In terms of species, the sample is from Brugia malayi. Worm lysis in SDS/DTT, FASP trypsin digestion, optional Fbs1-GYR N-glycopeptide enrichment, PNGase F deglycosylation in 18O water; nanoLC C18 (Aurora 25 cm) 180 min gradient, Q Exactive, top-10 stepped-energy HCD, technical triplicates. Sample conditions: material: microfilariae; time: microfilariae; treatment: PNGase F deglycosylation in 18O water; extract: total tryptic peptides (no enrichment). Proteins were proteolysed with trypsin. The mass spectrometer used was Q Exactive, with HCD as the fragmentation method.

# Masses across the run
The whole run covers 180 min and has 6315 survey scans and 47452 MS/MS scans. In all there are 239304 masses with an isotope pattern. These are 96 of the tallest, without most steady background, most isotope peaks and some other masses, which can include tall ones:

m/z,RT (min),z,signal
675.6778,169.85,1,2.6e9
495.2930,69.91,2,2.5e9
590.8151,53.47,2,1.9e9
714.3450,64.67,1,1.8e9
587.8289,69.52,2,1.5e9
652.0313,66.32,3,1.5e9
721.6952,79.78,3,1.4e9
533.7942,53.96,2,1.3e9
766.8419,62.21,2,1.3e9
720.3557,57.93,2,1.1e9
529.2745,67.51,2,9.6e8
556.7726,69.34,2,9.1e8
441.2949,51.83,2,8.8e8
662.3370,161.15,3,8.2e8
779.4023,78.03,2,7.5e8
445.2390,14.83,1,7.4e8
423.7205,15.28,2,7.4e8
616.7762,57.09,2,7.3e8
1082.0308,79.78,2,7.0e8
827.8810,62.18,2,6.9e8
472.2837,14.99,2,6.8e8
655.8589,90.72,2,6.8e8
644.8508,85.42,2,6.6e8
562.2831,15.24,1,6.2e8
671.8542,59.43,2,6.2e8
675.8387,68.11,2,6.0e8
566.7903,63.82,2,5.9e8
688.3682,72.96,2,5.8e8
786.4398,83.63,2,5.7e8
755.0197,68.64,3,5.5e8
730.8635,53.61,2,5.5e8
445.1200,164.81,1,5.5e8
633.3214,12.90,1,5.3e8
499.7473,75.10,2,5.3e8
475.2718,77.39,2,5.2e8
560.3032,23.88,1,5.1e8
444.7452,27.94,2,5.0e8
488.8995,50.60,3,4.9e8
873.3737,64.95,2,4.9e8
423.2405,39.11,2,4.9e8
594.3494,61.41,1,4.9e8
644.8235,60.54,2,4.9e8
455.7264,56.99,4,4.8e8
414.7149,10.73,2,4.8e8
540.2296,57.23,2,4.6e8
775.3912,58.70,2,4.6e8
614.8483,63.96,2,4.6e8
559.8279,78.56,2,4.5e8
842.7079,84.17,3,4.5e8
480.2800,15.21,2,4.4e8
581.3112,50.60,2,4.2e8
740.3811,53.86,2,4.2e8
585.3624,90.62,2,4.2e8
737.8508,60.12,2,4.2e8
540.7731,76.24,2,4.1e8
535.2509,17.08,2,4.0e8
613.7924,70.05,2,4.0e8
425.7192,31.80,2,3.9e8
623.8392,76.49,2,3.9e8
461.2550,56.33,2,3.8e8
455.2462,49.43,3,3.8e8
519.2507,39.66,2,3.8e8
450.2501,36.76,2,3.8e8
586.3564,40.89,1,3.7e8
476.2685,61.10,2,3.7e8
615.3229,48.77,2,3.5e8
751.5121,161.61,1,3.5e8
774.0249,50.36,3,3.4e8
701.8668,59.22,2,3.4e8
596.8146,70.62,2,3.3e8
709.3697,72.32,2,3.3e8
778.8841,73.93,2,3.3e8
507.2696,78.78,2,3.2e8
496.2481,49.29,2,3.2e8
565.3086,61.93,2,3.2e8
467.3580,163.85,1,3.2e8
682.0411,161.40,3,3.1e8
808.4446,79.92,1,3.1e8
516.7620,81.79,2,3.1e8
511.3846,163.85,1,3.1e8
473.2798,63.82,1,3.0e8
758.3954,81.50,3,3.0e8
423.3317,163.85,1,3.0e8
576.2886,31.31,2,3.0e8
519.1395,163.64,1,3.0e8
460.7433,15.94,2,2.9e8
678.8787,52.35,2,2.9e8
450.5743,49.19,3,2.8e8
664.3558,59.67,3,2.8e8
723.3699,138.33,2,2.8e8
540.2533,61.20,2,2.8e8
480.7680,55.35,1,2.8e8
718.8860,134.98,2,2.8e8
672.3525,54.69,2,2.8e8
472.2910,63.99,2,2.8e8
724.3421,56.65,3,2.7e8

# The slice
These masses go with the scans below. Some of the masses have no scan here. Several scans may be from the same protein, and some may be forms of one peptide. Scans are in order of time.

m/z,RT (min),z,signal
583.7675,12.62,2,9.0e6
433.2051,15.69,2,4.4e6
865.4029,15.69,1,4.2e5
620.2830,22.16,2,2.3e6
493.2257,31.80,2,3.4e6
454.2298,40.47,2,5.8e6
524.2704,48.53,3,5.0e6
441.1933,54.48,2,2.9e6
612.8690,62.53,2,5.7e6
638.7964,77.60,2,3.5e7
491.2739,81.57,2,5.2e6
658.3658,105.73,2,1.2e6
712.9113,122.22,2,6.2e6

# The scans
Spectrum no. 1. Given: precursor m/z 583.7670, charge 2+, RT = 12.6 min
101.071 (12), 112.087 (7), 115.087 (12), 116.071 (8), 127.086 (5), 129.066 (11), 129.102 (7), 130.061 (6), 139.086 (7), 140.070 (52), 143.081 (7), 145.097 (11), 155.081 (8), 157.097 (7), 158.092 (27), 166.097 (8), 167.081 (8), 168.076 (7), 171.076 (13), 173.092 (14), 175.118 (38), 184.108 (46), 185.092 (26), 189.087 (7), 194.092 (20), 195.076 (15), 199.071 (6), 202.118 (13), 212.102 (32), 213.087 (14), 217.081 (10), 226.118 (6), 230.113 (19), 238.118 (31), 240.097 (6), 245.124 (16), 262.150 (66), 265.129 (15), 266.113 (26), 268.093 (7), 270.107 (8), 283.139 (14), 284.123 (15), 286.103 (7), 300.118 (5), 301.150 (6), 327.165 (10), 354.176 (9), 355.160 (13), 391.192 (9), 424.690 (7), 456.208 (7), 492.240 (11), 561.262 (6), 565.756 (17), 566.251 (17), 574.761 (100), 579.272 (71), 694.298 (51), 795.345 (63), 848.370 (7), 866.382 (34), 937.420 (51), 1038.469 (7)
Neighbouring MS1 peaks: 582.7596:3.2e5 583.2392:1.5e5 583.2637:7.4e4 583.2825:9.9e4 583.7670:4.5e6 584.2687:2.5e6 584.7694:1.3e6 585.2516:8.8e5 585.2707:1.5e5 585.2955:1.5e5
Ion assignments: [(175.118, "y1+ +R"), (262.150, "y2+ +S"), (391.192, "y3+ +E"), (492.240, "y4+ +T"), (579.272, "y5+ +S"), (694.298, "y6+ +D"), (795.345, "y7+ +T"), (866.382, "y8+ +A"), (937.420, "y9+ +A"), (1038.469, "y10+ +T"), (230.113, "b2+ +QT"), (301.150, "b3+ +A"), (158.092, "y1-NH3+"), (245.124, "y2-NH3+"), (561.262, "y5-H2O+"), (848.370, "y8-H2O+"), (424.690, "y8-H2O++"), (212.102, "b2-H2O+"), (213.087, "b2-NH3+"), (283.139, "b3-H2O+"), (284.123, "b3-NH3+"), (354.176, "b4-H2O+"), (355.160, "b4-NH3+"), (456.208, "b5-NH3+"), (101.071, "a1+"), (202.118, "a2+"), (574.761, "precursor-H2O++"), (115.087, "internal AA-CO"), (143.081, "internal AA"), (145.097, "internal TA-CO"), (155.081, "internal TA-H2O"), (171.076, "internal ST-H2O"), (173.092, "internal TA"), (189.087, "internal ST"), (199.071, "internal TD-H2O"), (217.081, "internal TD"), (112.087, "immonium R-NH3")]
Peptide call: QTAATDSTESR
Match confidence: 0.99
Source protein: Hnrpc-prov protein, putative (Bma-ztf-4, A0A4E9FRR7)

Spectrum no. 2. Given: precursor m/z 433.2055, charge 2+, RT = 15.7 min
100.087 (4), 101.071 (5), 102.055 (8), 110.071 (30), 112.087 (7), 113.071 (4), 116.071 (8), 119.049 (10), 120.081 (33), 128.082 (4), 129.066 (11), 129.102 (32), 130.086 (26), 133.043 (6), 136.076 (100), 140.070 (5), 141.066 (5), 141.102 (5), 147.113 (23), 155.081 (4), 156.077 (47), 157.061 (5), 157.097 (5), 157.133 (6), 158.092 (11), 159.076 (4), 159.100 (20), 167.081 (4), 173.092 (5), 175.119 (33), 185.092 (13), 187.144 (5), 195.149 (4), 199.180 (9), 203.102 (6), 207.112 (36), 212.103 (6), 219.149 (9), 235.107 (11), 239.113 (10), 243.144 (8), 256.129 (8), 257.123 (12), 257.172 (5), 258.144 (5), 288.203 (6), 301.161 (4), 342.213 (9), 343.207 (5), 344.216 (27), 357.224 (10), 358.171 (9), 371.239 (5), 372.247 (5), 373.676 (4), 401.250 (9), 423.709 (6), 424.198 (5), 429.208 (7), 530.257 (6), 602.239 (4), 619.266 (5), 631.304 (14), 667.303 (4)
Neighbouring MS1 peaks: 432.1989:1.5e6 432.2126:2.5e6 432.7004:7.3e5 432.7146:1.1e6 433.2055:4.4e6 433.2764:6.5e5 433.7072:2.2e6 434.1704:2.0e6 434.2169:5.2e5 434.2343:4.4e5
Ion assignments: [(156.077, "y1+ +H"), (257.123, "y2+ +T"), (358.171, "y3+ +T"), (429.208, "y4+ +A"), (530.257, "y5+ +T"), (631.304, "y6+ +T"), (235.107, "b2+ +YA"), (239.113, "y2-H2O+"), (207.112, "a2+"), (424.198, "precursor-H2O++"), (110.071, "immonium H"), (136.076, "immonium Y")]
Peptide call: YATTATTH
Match confidence: 0.99
Source protein: Aspartyl aminopeptidase (bma-dnpp-1, A0A0J9XTG1)

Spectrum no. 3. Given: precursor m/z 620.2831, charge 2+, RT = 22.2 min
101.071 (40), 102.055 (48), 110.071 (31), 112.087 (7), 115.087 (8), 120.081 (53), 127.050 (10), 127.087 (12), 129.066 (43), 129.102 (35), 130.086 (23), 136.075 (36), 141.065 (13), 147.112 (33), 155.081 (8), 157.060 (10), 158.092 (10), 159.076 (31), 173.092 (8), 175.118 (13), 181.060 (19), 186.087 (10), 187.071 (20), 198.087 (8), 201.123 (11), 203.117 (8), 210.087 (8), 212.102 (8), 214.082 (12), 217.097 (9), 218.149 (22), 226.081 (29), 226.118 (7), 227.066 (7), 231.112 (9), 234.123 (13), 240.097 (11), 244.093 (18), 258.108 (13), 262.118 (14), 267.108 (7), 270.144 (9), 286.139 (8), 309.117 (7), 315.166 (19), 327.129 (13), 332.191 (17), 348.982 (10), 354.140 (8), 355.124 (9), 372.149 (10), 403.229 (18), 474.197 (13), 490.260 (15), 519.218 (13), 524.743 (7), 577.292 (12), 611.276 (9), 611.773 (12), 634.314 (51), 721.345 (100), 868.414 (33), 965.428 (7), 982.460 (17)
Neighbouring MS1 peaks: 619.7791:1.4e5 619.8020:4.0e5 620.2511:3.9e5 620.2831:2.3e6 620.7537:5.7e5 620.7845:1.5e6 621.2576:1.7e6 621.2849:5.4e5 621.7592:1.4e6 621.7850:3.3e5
Ion assignments: [(147.112, "y1+ +K"), (218.149, "y2+ +A"), (332.191, "y3+ +N"), (403.229, "y4+ +A"), (490.260, "y5+ +S"), (577.292, "y6+ +S"), (634.314, "y7+ +G"), (721.345, "y8+ +S"), (868.414, "y9+ +F"), (982.460, "y10+ +N"), (129.066, "b2+ +GA"), (258.108, "b3+ +E"), (372.149, "b4+ +N"), (519.218, "b5+ +F"), (129.102, "y1-H2O+"), (130.086, "y1-NH3+"), (201.123, "y2-NH3+"), (315.166, "y3-NH3+"), (965.428, "y10-NH3+"), (240.097, "b3-H2O+"), (354.140, "b4-H2O+"), (355.124, "b4-NH3+"), (101.071, "a2+"), (611.276, "precursor-H2O++"), (611.773, "precursor-NH3++"), (141.065, "internal SA-H2O"), (158.092, "internal AN-CO"), (159.076, "internal SA"), (186.087, "internal AN"), (226.081, "internal EN-H2O"), (234.123, "internal NF-CO"), (244.093, "internal EN"), (262.118, "internal NF"), (102.055, "immonium E"), (120.081, "immonium F")]
Peptide call: GAENFSGSSANAK
Match confidence: 0.99
Source protein: Hnrpc-prov protein, putative (Bma-ztf-4, A0A4E9FRR7)

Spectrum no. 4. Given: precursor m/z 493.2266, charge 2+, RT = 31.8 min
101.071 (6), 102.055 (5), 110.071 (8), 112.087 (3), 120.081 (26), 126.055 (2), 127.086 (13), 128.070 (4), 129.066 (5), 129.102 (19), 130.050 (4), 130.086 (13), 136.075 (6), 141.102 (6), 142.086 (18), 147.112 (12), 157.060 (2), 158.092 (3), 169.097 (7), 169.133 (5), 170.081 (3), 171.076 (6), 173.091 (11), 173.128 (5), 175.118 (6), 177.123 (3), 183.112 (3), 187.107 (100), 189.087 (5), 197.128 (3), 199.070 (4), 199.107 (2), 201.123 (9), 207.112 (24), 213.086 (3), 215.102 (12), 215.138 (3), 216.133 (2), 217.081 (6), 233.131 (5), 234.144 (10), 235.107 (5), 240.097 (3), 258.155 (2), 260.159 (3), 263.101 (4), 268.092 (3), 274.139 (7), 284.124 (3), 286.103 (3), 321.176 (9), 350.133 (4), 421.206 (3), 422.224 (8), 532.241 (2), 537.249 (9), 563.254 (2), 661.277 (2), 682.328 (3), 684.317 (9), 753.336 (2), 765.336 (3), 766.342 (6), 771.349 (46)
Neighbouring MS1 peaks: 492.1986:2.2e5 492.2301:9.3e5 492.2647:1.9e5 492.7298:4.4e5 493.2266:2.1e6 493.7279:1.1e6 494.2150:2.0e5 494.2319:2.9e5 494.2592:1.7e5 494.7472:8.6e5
Ion assignments: [(147.112, "y1+ +K"), (234.144, "y2+ +S"), (321.176, "y3+ +S"), (422.224, "y4+ +T"), (537.249, "y5+ +D"), (684.317, "y6+ +F"), (771.349, "y7+ +S"), (215.102, "b2+ +DV"), (129.102, "y1-H2O+"), (130.086, "y1-NH3+"), (216.133, "y2-H2O+"), (753.336, "y7-H2O+"), (284.124, "b3-H2O+"), (187.107, "a2+"), (274.139, "a3+"), (171.076, "internal TS-H2O"), (189.087, "internal TS"), (199.070, "internal DT-H2O"), (207.112, "internal SF-CO"), (217.081, "internal DT"), (235.107, "internal SF"), (263.101, "internal FD"), (350.133, "internal SFD"), (120.081, "immonium F")]
Peptide call: DVSFDTSSK
Match confidence: 0.99
Source protein: Hnrpc-prov protein, putative (Bma-ztf-4, A0A4E9FRR7)

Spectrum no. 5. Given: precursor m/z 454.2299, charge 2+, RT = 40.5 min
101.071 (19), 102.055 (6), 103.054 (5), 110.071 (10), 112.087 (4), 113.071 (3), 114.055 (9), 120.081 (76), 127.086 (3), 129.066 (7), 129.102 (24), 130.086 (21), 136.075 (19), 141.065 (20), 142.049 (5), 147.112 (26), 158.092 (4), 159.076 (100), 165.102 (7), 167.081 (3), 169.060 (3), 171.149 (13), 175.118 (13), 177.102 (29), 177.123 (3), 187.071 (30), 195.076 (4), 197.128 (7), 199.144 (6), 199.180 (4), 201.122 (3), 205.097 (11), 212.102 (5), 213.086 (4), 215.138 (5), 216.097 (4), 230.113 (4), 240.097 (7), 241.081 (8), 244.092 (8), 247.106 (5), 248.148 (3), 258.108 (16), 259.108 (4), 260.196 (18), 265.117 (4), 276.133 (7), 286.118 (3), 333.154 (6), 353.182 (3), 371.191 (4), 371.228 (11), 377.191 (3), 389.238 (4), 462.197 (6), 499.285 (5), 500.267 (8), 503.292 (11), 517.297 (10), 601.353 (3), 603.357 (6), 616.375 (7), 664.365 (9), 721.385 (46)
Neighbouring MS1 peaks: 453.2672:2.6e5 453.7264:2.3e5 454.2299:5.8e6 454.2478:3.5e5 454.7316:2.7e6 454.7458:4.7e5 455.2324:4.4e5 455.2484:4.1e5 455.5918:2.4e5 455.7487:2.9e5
Ion assignments: [(147.112, "y1+ +K"), (260.196, "y2+ +L"), (389.238, "y3+ +E"), (517.297, "y4+ +Q"), (664.365, "y5+ +F"), (721.385, "y6+ +G"), (187.071, "b2+ +DA"), (244.092, "b3+ +G"), (129.102, "y1-H2O+"), (130.086, "y1-NH3+"), (371.228, "y3-H2O+"), (499.285, "y4-H2O+"), (500.267, "y4-NH3+"), (169.060, "b2-H2O+"), (159.076, "a2+"), (216.097, "a3+"), (129.066, "internal AG"), (177.102, "internal GF-CO"), (205.097, "internal GF"), (230.113, "internal QE-CO"), (240.097, "internal QE-H2O"), (258.108, "internal QE"), (276.133, "internal FQ"), (333.154, "internal GFQ"), (353.182, "internal QEL-H2O"), (371.191, "internal QEL"), (462.197, "internal GFQE"), (101.071, "immonium Q"), (102.055, "immonium E"), (120.081, "immonium F")]
Peptide call: DAGFQELK
Match confidence: 0.99
Source protein: Aspartyl aminopeptidase (bma-dnpp-1, A0A0J9XTG1)

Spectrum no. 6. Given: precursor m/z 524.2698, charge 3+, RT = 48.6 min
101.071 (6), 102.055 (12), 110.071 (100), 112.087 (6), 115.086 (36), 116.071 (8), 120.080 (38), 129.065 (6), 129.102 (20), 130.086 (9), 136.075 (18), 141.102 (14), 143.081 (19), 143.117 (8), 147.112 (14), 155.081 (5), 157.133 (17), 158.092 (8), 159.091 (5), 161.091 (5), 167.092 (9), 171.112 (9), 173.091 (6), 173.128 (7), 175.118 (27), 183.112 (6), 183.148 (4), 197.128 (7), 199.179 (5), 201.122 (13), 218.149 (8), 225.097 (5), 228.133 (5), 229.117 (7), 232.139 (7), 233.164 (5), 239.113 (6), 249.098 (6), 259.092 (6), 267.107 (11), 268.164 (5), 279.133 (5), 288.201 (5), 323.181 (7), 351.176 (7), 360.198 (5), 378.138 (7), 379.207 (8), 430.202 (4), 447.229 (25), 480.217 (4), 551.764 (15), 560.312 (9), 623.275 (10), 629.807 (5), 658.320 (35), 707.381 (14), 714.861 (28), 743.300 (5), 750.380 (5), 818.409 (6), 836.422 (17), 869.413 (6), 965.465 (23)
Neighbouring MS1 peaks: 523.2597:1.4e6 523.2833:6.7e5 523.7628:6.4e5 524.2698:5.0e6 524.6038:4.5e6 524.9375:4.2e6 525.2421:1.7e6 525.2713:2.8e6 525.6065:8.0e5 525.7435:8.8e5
Ion assignments: [(175.118, "y1+ +R"), (360.198, "y3+ +GQ"), (447.229, "y4+ +S"), (560.312, "y5+ +I"), (707.381, "y6+ +F"), (836.422, "y7+ +E"), (965.465, "y8+ +E"), (551.764, "y9++ +H"), (629.807, "y11++ +GV"), (658.320, "y12++ +G"), (714.861, "y13++ +I"), (750.380, "y14++ +A"), (143.081, "b2+ +AA"), (158.092, "y1-NH3+"), (430.202, "y4-NH3+"), (818.409, "y7-H2O+"), (115.086, "a2+"), (143.117, "internal IG-CO"), (171.112, "internal IG"), (173.128, "internal IS-CO"), (183.112, "internal IS-H2O"), (201.122, "internal IS"), (228.133, "internal IGG"), (239.113, "internal HE-CO"), (249.098, "internal HE-H2O"), (259.092, "internal EE"), (267.107, "internal HE"), (351.176, "internal GGVH"), (101.071, "immonium Q"), (102.055, "immonium E"), (110.071, "immonium H"), (112.087, "immonium R-NH3"), (120.080, "immonium F")]
Peptide call: AAIGGVHEEFISGQR
Match confidence: 0.99
Source protein: Aspartyl aminopeptidase (bma-dnpp-1, A0A0J9XTG1)

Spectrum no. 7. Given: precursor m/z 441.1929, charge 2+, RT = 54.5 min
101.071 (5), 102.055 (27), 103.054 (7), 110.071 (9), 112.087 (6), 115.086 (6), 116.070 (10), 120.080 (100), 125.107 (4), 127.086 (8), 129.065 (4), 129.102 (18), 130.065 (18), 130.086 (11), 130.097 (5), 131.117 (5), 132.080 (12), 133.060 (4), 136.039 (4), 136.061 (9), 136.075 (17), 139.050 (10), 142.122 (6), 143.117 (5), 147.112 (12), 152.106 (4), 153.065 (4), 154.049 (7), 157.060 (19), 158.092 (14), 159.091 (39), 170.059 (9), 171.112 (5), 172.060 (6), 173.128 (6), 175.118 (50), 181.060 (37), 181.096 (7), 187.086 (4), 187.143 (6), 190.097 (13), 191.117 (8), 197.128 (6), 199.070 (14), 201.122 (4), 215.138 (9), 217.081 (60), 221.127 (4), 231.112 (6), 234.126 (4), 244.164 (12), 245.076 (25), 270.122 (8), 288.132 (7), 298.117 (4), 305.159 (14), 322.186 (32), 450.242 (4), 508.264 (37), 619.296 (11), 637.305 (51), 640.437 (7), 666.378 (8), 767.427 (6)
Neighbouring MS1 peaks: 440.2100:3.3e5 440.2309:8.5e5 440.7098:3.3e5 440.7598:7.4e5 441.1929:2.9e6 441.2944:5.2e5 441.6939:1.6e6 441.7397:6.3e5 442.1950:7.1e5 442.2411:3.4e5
Ion assignments: none made
Peptide call: unidentified

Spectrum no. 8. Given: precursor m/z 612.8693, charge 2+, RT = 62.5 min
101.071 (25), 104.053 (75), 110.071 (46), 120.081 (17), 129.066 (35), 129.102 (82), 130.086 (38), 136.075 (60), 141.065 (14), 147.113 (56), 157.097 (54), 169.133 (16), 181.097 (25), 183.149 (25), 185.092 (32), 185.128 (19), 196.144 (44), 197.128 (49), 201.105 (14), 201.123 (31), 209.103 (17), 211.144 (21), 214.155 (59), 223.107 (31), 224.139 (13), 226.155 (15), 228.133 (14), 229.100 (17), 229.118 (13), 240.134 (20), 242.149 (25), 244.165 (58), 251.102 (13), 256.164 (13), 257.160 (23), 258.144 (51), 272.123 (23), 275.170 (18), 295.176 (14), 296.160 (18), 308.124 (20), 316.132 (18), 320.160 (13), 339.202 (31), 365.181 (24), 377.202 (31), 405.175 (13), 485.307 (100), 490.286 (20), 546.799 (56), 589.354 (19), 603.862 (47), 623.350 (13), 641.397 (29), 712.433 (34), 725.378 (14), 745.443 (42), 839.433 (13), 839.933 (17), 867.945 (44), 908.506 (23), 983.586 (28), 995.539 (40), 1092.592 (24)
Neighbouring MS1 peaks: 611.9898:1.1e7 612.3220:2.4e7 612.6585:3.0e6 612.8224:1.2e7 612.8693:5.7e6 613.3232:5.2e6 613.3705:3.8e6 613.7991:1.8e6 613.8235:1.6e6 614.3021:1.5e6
Ion assignments: [(147.113, "y1+ +K"), (275.170, "y2+ +Q"), (485.307, "y4+ +PL"), (641.397, "y6+ +GV"), (712.433, "y7+ +A"), (983.586, "y10+ +ASL"), (242.149, "b2+ +QI"), (129.102, "y1-H2O+"), (130.086, "y1-NH3+"), (257.160, "y2-H2O+"), (258.144, "y2-NH3+"), (224.139, "b2-H2O+"), (295.176, "b3-H2O+"), (296.160, "b3-NH3+"), (623.350, "b7-H2O+"), (101.071, "a1+"), (214.155, "a2+"), (603.862, "precursor-H2O++"), (228.133, "internal AGV"), (339.202, "internal PLQ")]
Peptide call: QIASLAGVPLQK
Match confidence: 0.99
Source protein: Aspartyl aminopeptidase (bma-dnpp-1, A0A0J9XTG1)
Probable co-eluting peptide: MPSYGVVLTEK, 2+, precursor 612.32. Ions: b2+ 229.100, b3+ 316.132, y3+ 377.202, y4+ 490.286, y5+ 589.354, y7+ 745.443, y8+ 908.506, y9+ 995.539, y10+ 1092.592

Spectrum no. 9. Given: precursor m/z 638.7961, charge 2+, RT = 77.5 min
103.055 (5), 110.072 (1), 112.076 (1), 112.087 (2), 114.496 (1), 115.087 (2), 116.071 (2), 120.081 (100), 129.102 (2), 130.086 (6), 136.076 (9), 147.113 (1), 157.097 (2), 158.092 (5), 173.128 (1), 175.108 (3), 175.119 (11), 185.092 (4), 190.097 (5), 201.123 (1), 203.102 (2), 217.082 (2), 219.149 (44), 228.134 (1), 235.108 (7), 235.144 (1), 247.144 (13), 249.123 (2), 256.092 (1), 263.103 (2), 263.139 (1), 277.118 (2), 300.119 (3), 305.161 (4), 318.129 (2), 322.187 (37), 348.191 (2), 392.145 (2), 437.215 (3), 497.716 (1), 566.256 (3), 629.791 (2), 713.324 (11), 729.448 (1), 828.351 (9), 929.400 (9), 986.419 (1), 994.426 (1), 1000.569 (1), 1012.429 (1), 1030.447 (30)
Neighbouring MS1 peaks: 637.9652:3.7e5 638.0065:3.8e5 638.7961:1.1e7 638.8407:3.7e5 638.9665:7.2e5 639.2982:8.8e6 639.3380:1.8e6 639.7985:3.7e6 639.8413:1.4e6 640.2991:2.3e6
Ion assignments: [(175.119, "y1+ +R"), (322.187, "y2+ +F"), (437.215, "y3+ +D"), (566.256, "y4+ +E"), (713.324, "y5+ +F"), (828.351, "y6+ +D"), (929.400, "y7+ +T"), (1030.447, "y8+ +T"), (247.144, "b2+ +FV"), (348.191, "b3+ +T"), (158.092, "y1-NH3+"), (305.161, "y2-NH3+"), (1012.429, "y8-H2O+"), (219.149, "a2+"), (629.791, "precursor-H2O++"), (173.128, "internal VT-CO"), (175.108, "internal TT-CO"), (185.092, "internal TT-H2O"), (201.123, "internal VT"), (203.102, "internal TT"), (217.082, "internal TD"), (235.108, "internal DF-CO"), (249.123, "internal FE-CO"), (263.103, "internal DF"), (277.118, "internal FE"), (300.119, "internal TTD-H2O"), (318.129, "internal TTD"), (392.145, "internal DFE"), (112.087, "immonium R-NH3"), (120.081, "immonium F")]
Peptide call: FVTTDFEDFR
Match confidence: 0.99
Source protein: Hnrpc-prov protein, putative (Bma-ztf-4, A0A4E9FRR7)

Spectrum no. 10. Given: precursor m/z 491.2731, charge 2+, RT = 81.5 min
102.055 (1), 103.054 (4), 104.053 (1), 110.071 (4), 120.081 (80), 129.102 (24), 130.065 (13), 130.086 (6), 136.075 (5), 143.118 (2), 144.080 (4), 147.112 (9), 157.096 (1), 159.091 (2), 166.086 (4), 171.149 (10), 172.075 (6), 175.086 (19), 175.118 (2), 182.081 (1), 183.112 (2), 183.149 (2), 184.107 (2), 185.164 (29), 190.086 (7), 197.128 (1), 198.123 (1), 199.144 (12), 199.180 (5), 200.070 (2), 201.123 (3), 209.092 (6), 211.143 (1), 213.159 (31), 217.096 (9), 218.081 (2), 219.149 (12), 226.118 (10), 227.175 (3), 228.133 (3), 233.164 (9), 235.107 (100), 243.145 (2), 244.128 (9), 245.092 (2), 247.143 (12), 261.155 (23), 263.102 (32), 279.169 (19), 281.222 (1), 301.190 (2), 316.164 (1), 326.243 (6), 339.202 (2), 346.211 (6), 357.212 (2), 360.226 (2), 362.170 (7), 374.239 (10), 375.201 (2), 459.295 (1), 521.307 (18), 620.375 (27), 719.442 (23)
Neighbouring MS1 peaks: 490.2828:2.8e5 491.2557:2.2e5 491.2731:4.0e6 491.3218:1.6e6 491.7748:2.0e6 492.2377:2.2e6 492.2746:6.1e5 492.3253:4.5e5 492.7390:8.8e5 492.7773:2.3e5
Ion assignments: [(147.112, "y1+ +K"), (261.155, "y2+ +N"), (374.239, "y3+ +L"), (521.307, "y4+ +F"), (620.375, "y5+ +V"), (719.442, "y6+ +V"), (360.226, "y6++"), (263.102, "b2+ +DF"), (362.170, "b3+ +V"), (129.102, "y1-H2O+"), (130.086, "y1-NH3+"), (243.145, "y2-H2O+"), (244.128, "y2-NH3+"), (357.212, "y3-NH3+"), (245.092, "b2-H2O+"), (235.107, "a2+"), (171.149, "internal VV-CO"), (199.144, "internal VV"), (219.149, "internal FV-CO"), (228.133, "internal LN"), (247.143, "internal FV"), (346.211, "internal FVV"), (375.201, "internal FLN"), (459.295, "internal VVFL"), (120.081, "immonium F")]
Peptide call: DFVVFLNK
Match confidence: 0.99
Source protein: Aspartyl aminopeptidase (bma-dnpp-1, A0A0J9XTG1)

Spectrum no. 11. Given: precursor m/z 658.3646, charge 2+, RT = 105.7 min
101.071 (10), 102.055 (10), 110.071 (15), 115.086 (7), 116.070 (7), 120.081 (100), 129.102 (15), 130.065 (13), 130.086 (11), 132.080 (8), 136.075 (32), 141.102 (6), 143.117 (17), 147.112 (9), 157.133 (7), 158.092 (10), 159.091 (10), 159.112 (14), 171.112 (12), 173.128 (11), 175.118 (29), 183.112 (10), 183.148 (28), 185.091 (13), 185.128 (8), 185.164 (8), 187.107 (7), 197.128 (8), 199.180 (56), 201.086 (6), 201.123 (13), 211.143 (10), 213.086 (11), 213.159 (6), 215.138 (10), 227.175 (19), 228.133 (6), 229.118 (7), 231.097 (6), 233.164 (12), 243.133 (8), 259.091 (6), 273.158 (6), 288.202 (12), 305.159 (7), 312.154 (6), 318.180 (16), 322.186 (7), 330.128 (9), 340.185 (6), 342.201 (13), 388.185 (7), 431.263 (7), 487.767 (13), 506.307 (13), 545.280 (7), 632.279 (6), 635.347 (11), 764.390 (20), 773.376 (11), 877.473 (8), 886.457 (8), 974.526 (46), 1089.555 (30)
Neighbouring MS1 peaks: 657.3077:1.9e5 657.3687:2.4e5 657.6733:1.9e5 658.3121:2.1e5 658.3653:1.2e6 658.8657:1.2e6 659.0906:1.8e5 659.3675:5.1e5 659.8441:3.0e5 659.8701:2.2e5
Ion assignments: [(175.118, "y1+ +R"), (322.186, "y2+ +F"), (506.307, "y4+ +AI"), (635.347, "y5+ +E"), (318.180, "y5++"), (764.390, "y6+ +E"), (877.473, "y7+ +L"), (974.526, "y8+ +P"), (487.767, "y8++"), (1089.555, "y9+ +D"), (545.280, "y9++"), (227.175, "b2+ +II"), (342.201, "b3+ +D"), (158.092, "y1-NH3+"), (305.159, "y2-NH3+"), (199.180, "a2+"), (157.133, "internal AI-CO"), (183.148, "internal PL-CO"), (185.091, "internal DP-CO"), (185.128, "internal AI"), (201.086, "internal EA"), (201.123, "internal ID-CO"), (211.143, "internal PL"), (213.086, "internal DP"), (215.138, "internal LE-CO"), (229.118, "internal ID"), (231.097, "internal EE-CO"), (243.133, "internal LE"), (259.091, "internal EE"), (330.128, "internal EEA"), (340.185, "internal PLE"), (102.055, "immonium E"), (120.081, "immonium F")]
Peptide call: IIDPLEEAIFR
Match confidence: 0.99
Source protein: Bm5212 (Bm5212, A0A0K0JHZ4)

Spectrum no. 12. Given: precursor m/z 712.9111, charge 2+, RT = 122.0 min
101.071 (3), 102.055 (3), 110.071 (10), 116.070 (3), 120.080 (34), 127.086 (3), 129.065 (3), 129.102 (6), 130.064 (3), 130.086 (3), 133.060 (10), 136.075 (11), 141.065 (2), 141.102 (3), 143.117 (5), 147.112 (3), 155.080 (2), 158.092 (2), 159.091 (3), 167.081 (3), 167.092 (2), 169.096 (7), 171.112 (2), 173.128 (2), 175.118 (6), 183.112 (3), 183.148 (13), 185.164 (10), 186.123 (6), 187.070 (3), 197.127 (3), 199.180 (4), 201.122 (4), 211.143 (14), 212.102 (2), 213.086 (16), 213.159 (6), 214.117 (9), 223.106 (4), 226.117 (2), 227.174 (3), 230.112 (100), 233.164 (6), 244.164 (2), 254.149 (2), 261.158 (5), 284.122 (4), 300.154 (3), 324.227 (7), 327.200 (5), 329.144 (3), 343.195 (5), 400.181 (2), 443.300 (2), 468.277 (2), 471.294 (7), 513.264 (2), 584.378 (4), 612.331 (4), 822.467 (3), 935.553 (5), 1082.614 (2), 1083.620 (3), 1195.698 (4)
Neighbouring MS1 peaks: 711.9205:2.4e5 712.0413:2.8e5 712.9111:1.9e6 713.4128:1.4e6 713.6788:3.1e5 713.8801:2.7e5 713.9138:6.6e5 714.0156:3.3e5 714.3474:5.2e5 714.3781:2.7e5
Ion assignments: [(133.060, "y1+ +N"), (230.112, "y2+ +P"), (343.195, "y3+ +I"), (213.159, "b2+ +LV"), (327.200, "b3+ +N"), (612.331, "b6+ +VDA"), (822.467, "b8+ +PI"), (935.553, "b9+ +L"), (1082.614, "b10+ +F"), (1195.698, "b11+ +I"), (212.102, "y2-H2O+"), (213.086, "y2-NH3+"), (185.164, "a2+"), (141.102, "internal AP-CO"), (169.096, "internal AP"), (183.148, "internal PI-CO"), (186.123, "internal VN-CO"), (187.070, "internal DA"), (199.180, "internal IL-CO"), (211.143, "internal PI"), (214.117, "internal VN"), (227.174, "internal IL"), (233.164, "internal LF-CO"), (261.158, "internal LF"), (284.122, "internal DAP"), (324.227, "internal PIL"), (329.144, "internal NVD"), (400.181, "internal NVDA"), (471.294, "internal PILF"), (584.378, "internal PILFI"), (120.080, "immonium F"), (1083.620, "b10+ 13C")]
Peptide call: LVNVDAPILFIPN
Match confidence: 0.99
Source protein: Aspartyl aminopeptidase (bma-dnpp-1, A0A0J9XTG1)

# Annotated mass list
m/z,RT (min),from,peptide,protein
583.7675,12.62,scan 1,QTAATDSTESR,Bma-ztf-4
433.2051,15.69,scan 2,YATTATTH,bma-dnpp-1
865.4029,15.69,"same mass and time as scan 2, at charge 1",YATTATTH,bma-dnpp-1
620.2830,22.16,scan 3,GAENFSGSSANAK,Bma-ztf-4
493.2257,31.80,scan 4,DVSFDTSSK,Bma-ztf-4
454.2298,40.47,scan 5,DAGFQELK,bma-dnpp-1
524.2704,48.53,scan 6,AAIGGVHEEFISGQR,bma-dnpp-1
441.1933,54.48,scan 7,unlabelled,-
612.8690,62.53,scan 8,QIASLAGVPLQK,bma-dnpp-1
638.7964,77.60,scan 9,FVTTDFEDFR,Bma-ztf-4
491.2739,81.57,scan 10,DFVVFLNK,bma-dnpp-1
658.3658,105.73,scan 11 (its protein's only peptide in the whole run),IIDPLEEAIFR,Bm5212 (A0A0K0JHZ4) (rests on one peptide)
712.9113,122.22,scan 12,LVNVDAPILFIPN,bma-dnpp-1

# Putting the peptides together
- Scans 1, 3, 4 and 9: 4 peptides of Hnrpc-prov protein, putative (Bma-ztf-4, A0A4E9FRR7). These scans cover residues 50-58, 156-168, 187-197 and 215-224 of its 280 residues.
- Scans 2, 5, 6, 8, 10 and 12: 6 peptides of Aspartyl aminopeptidase (bma-dnpp-1, A0A0J9XTG1). These scans cover residues 19-26, 43-50, 151-163, 251-265, 383-390 and 395-406 of its 475 residues.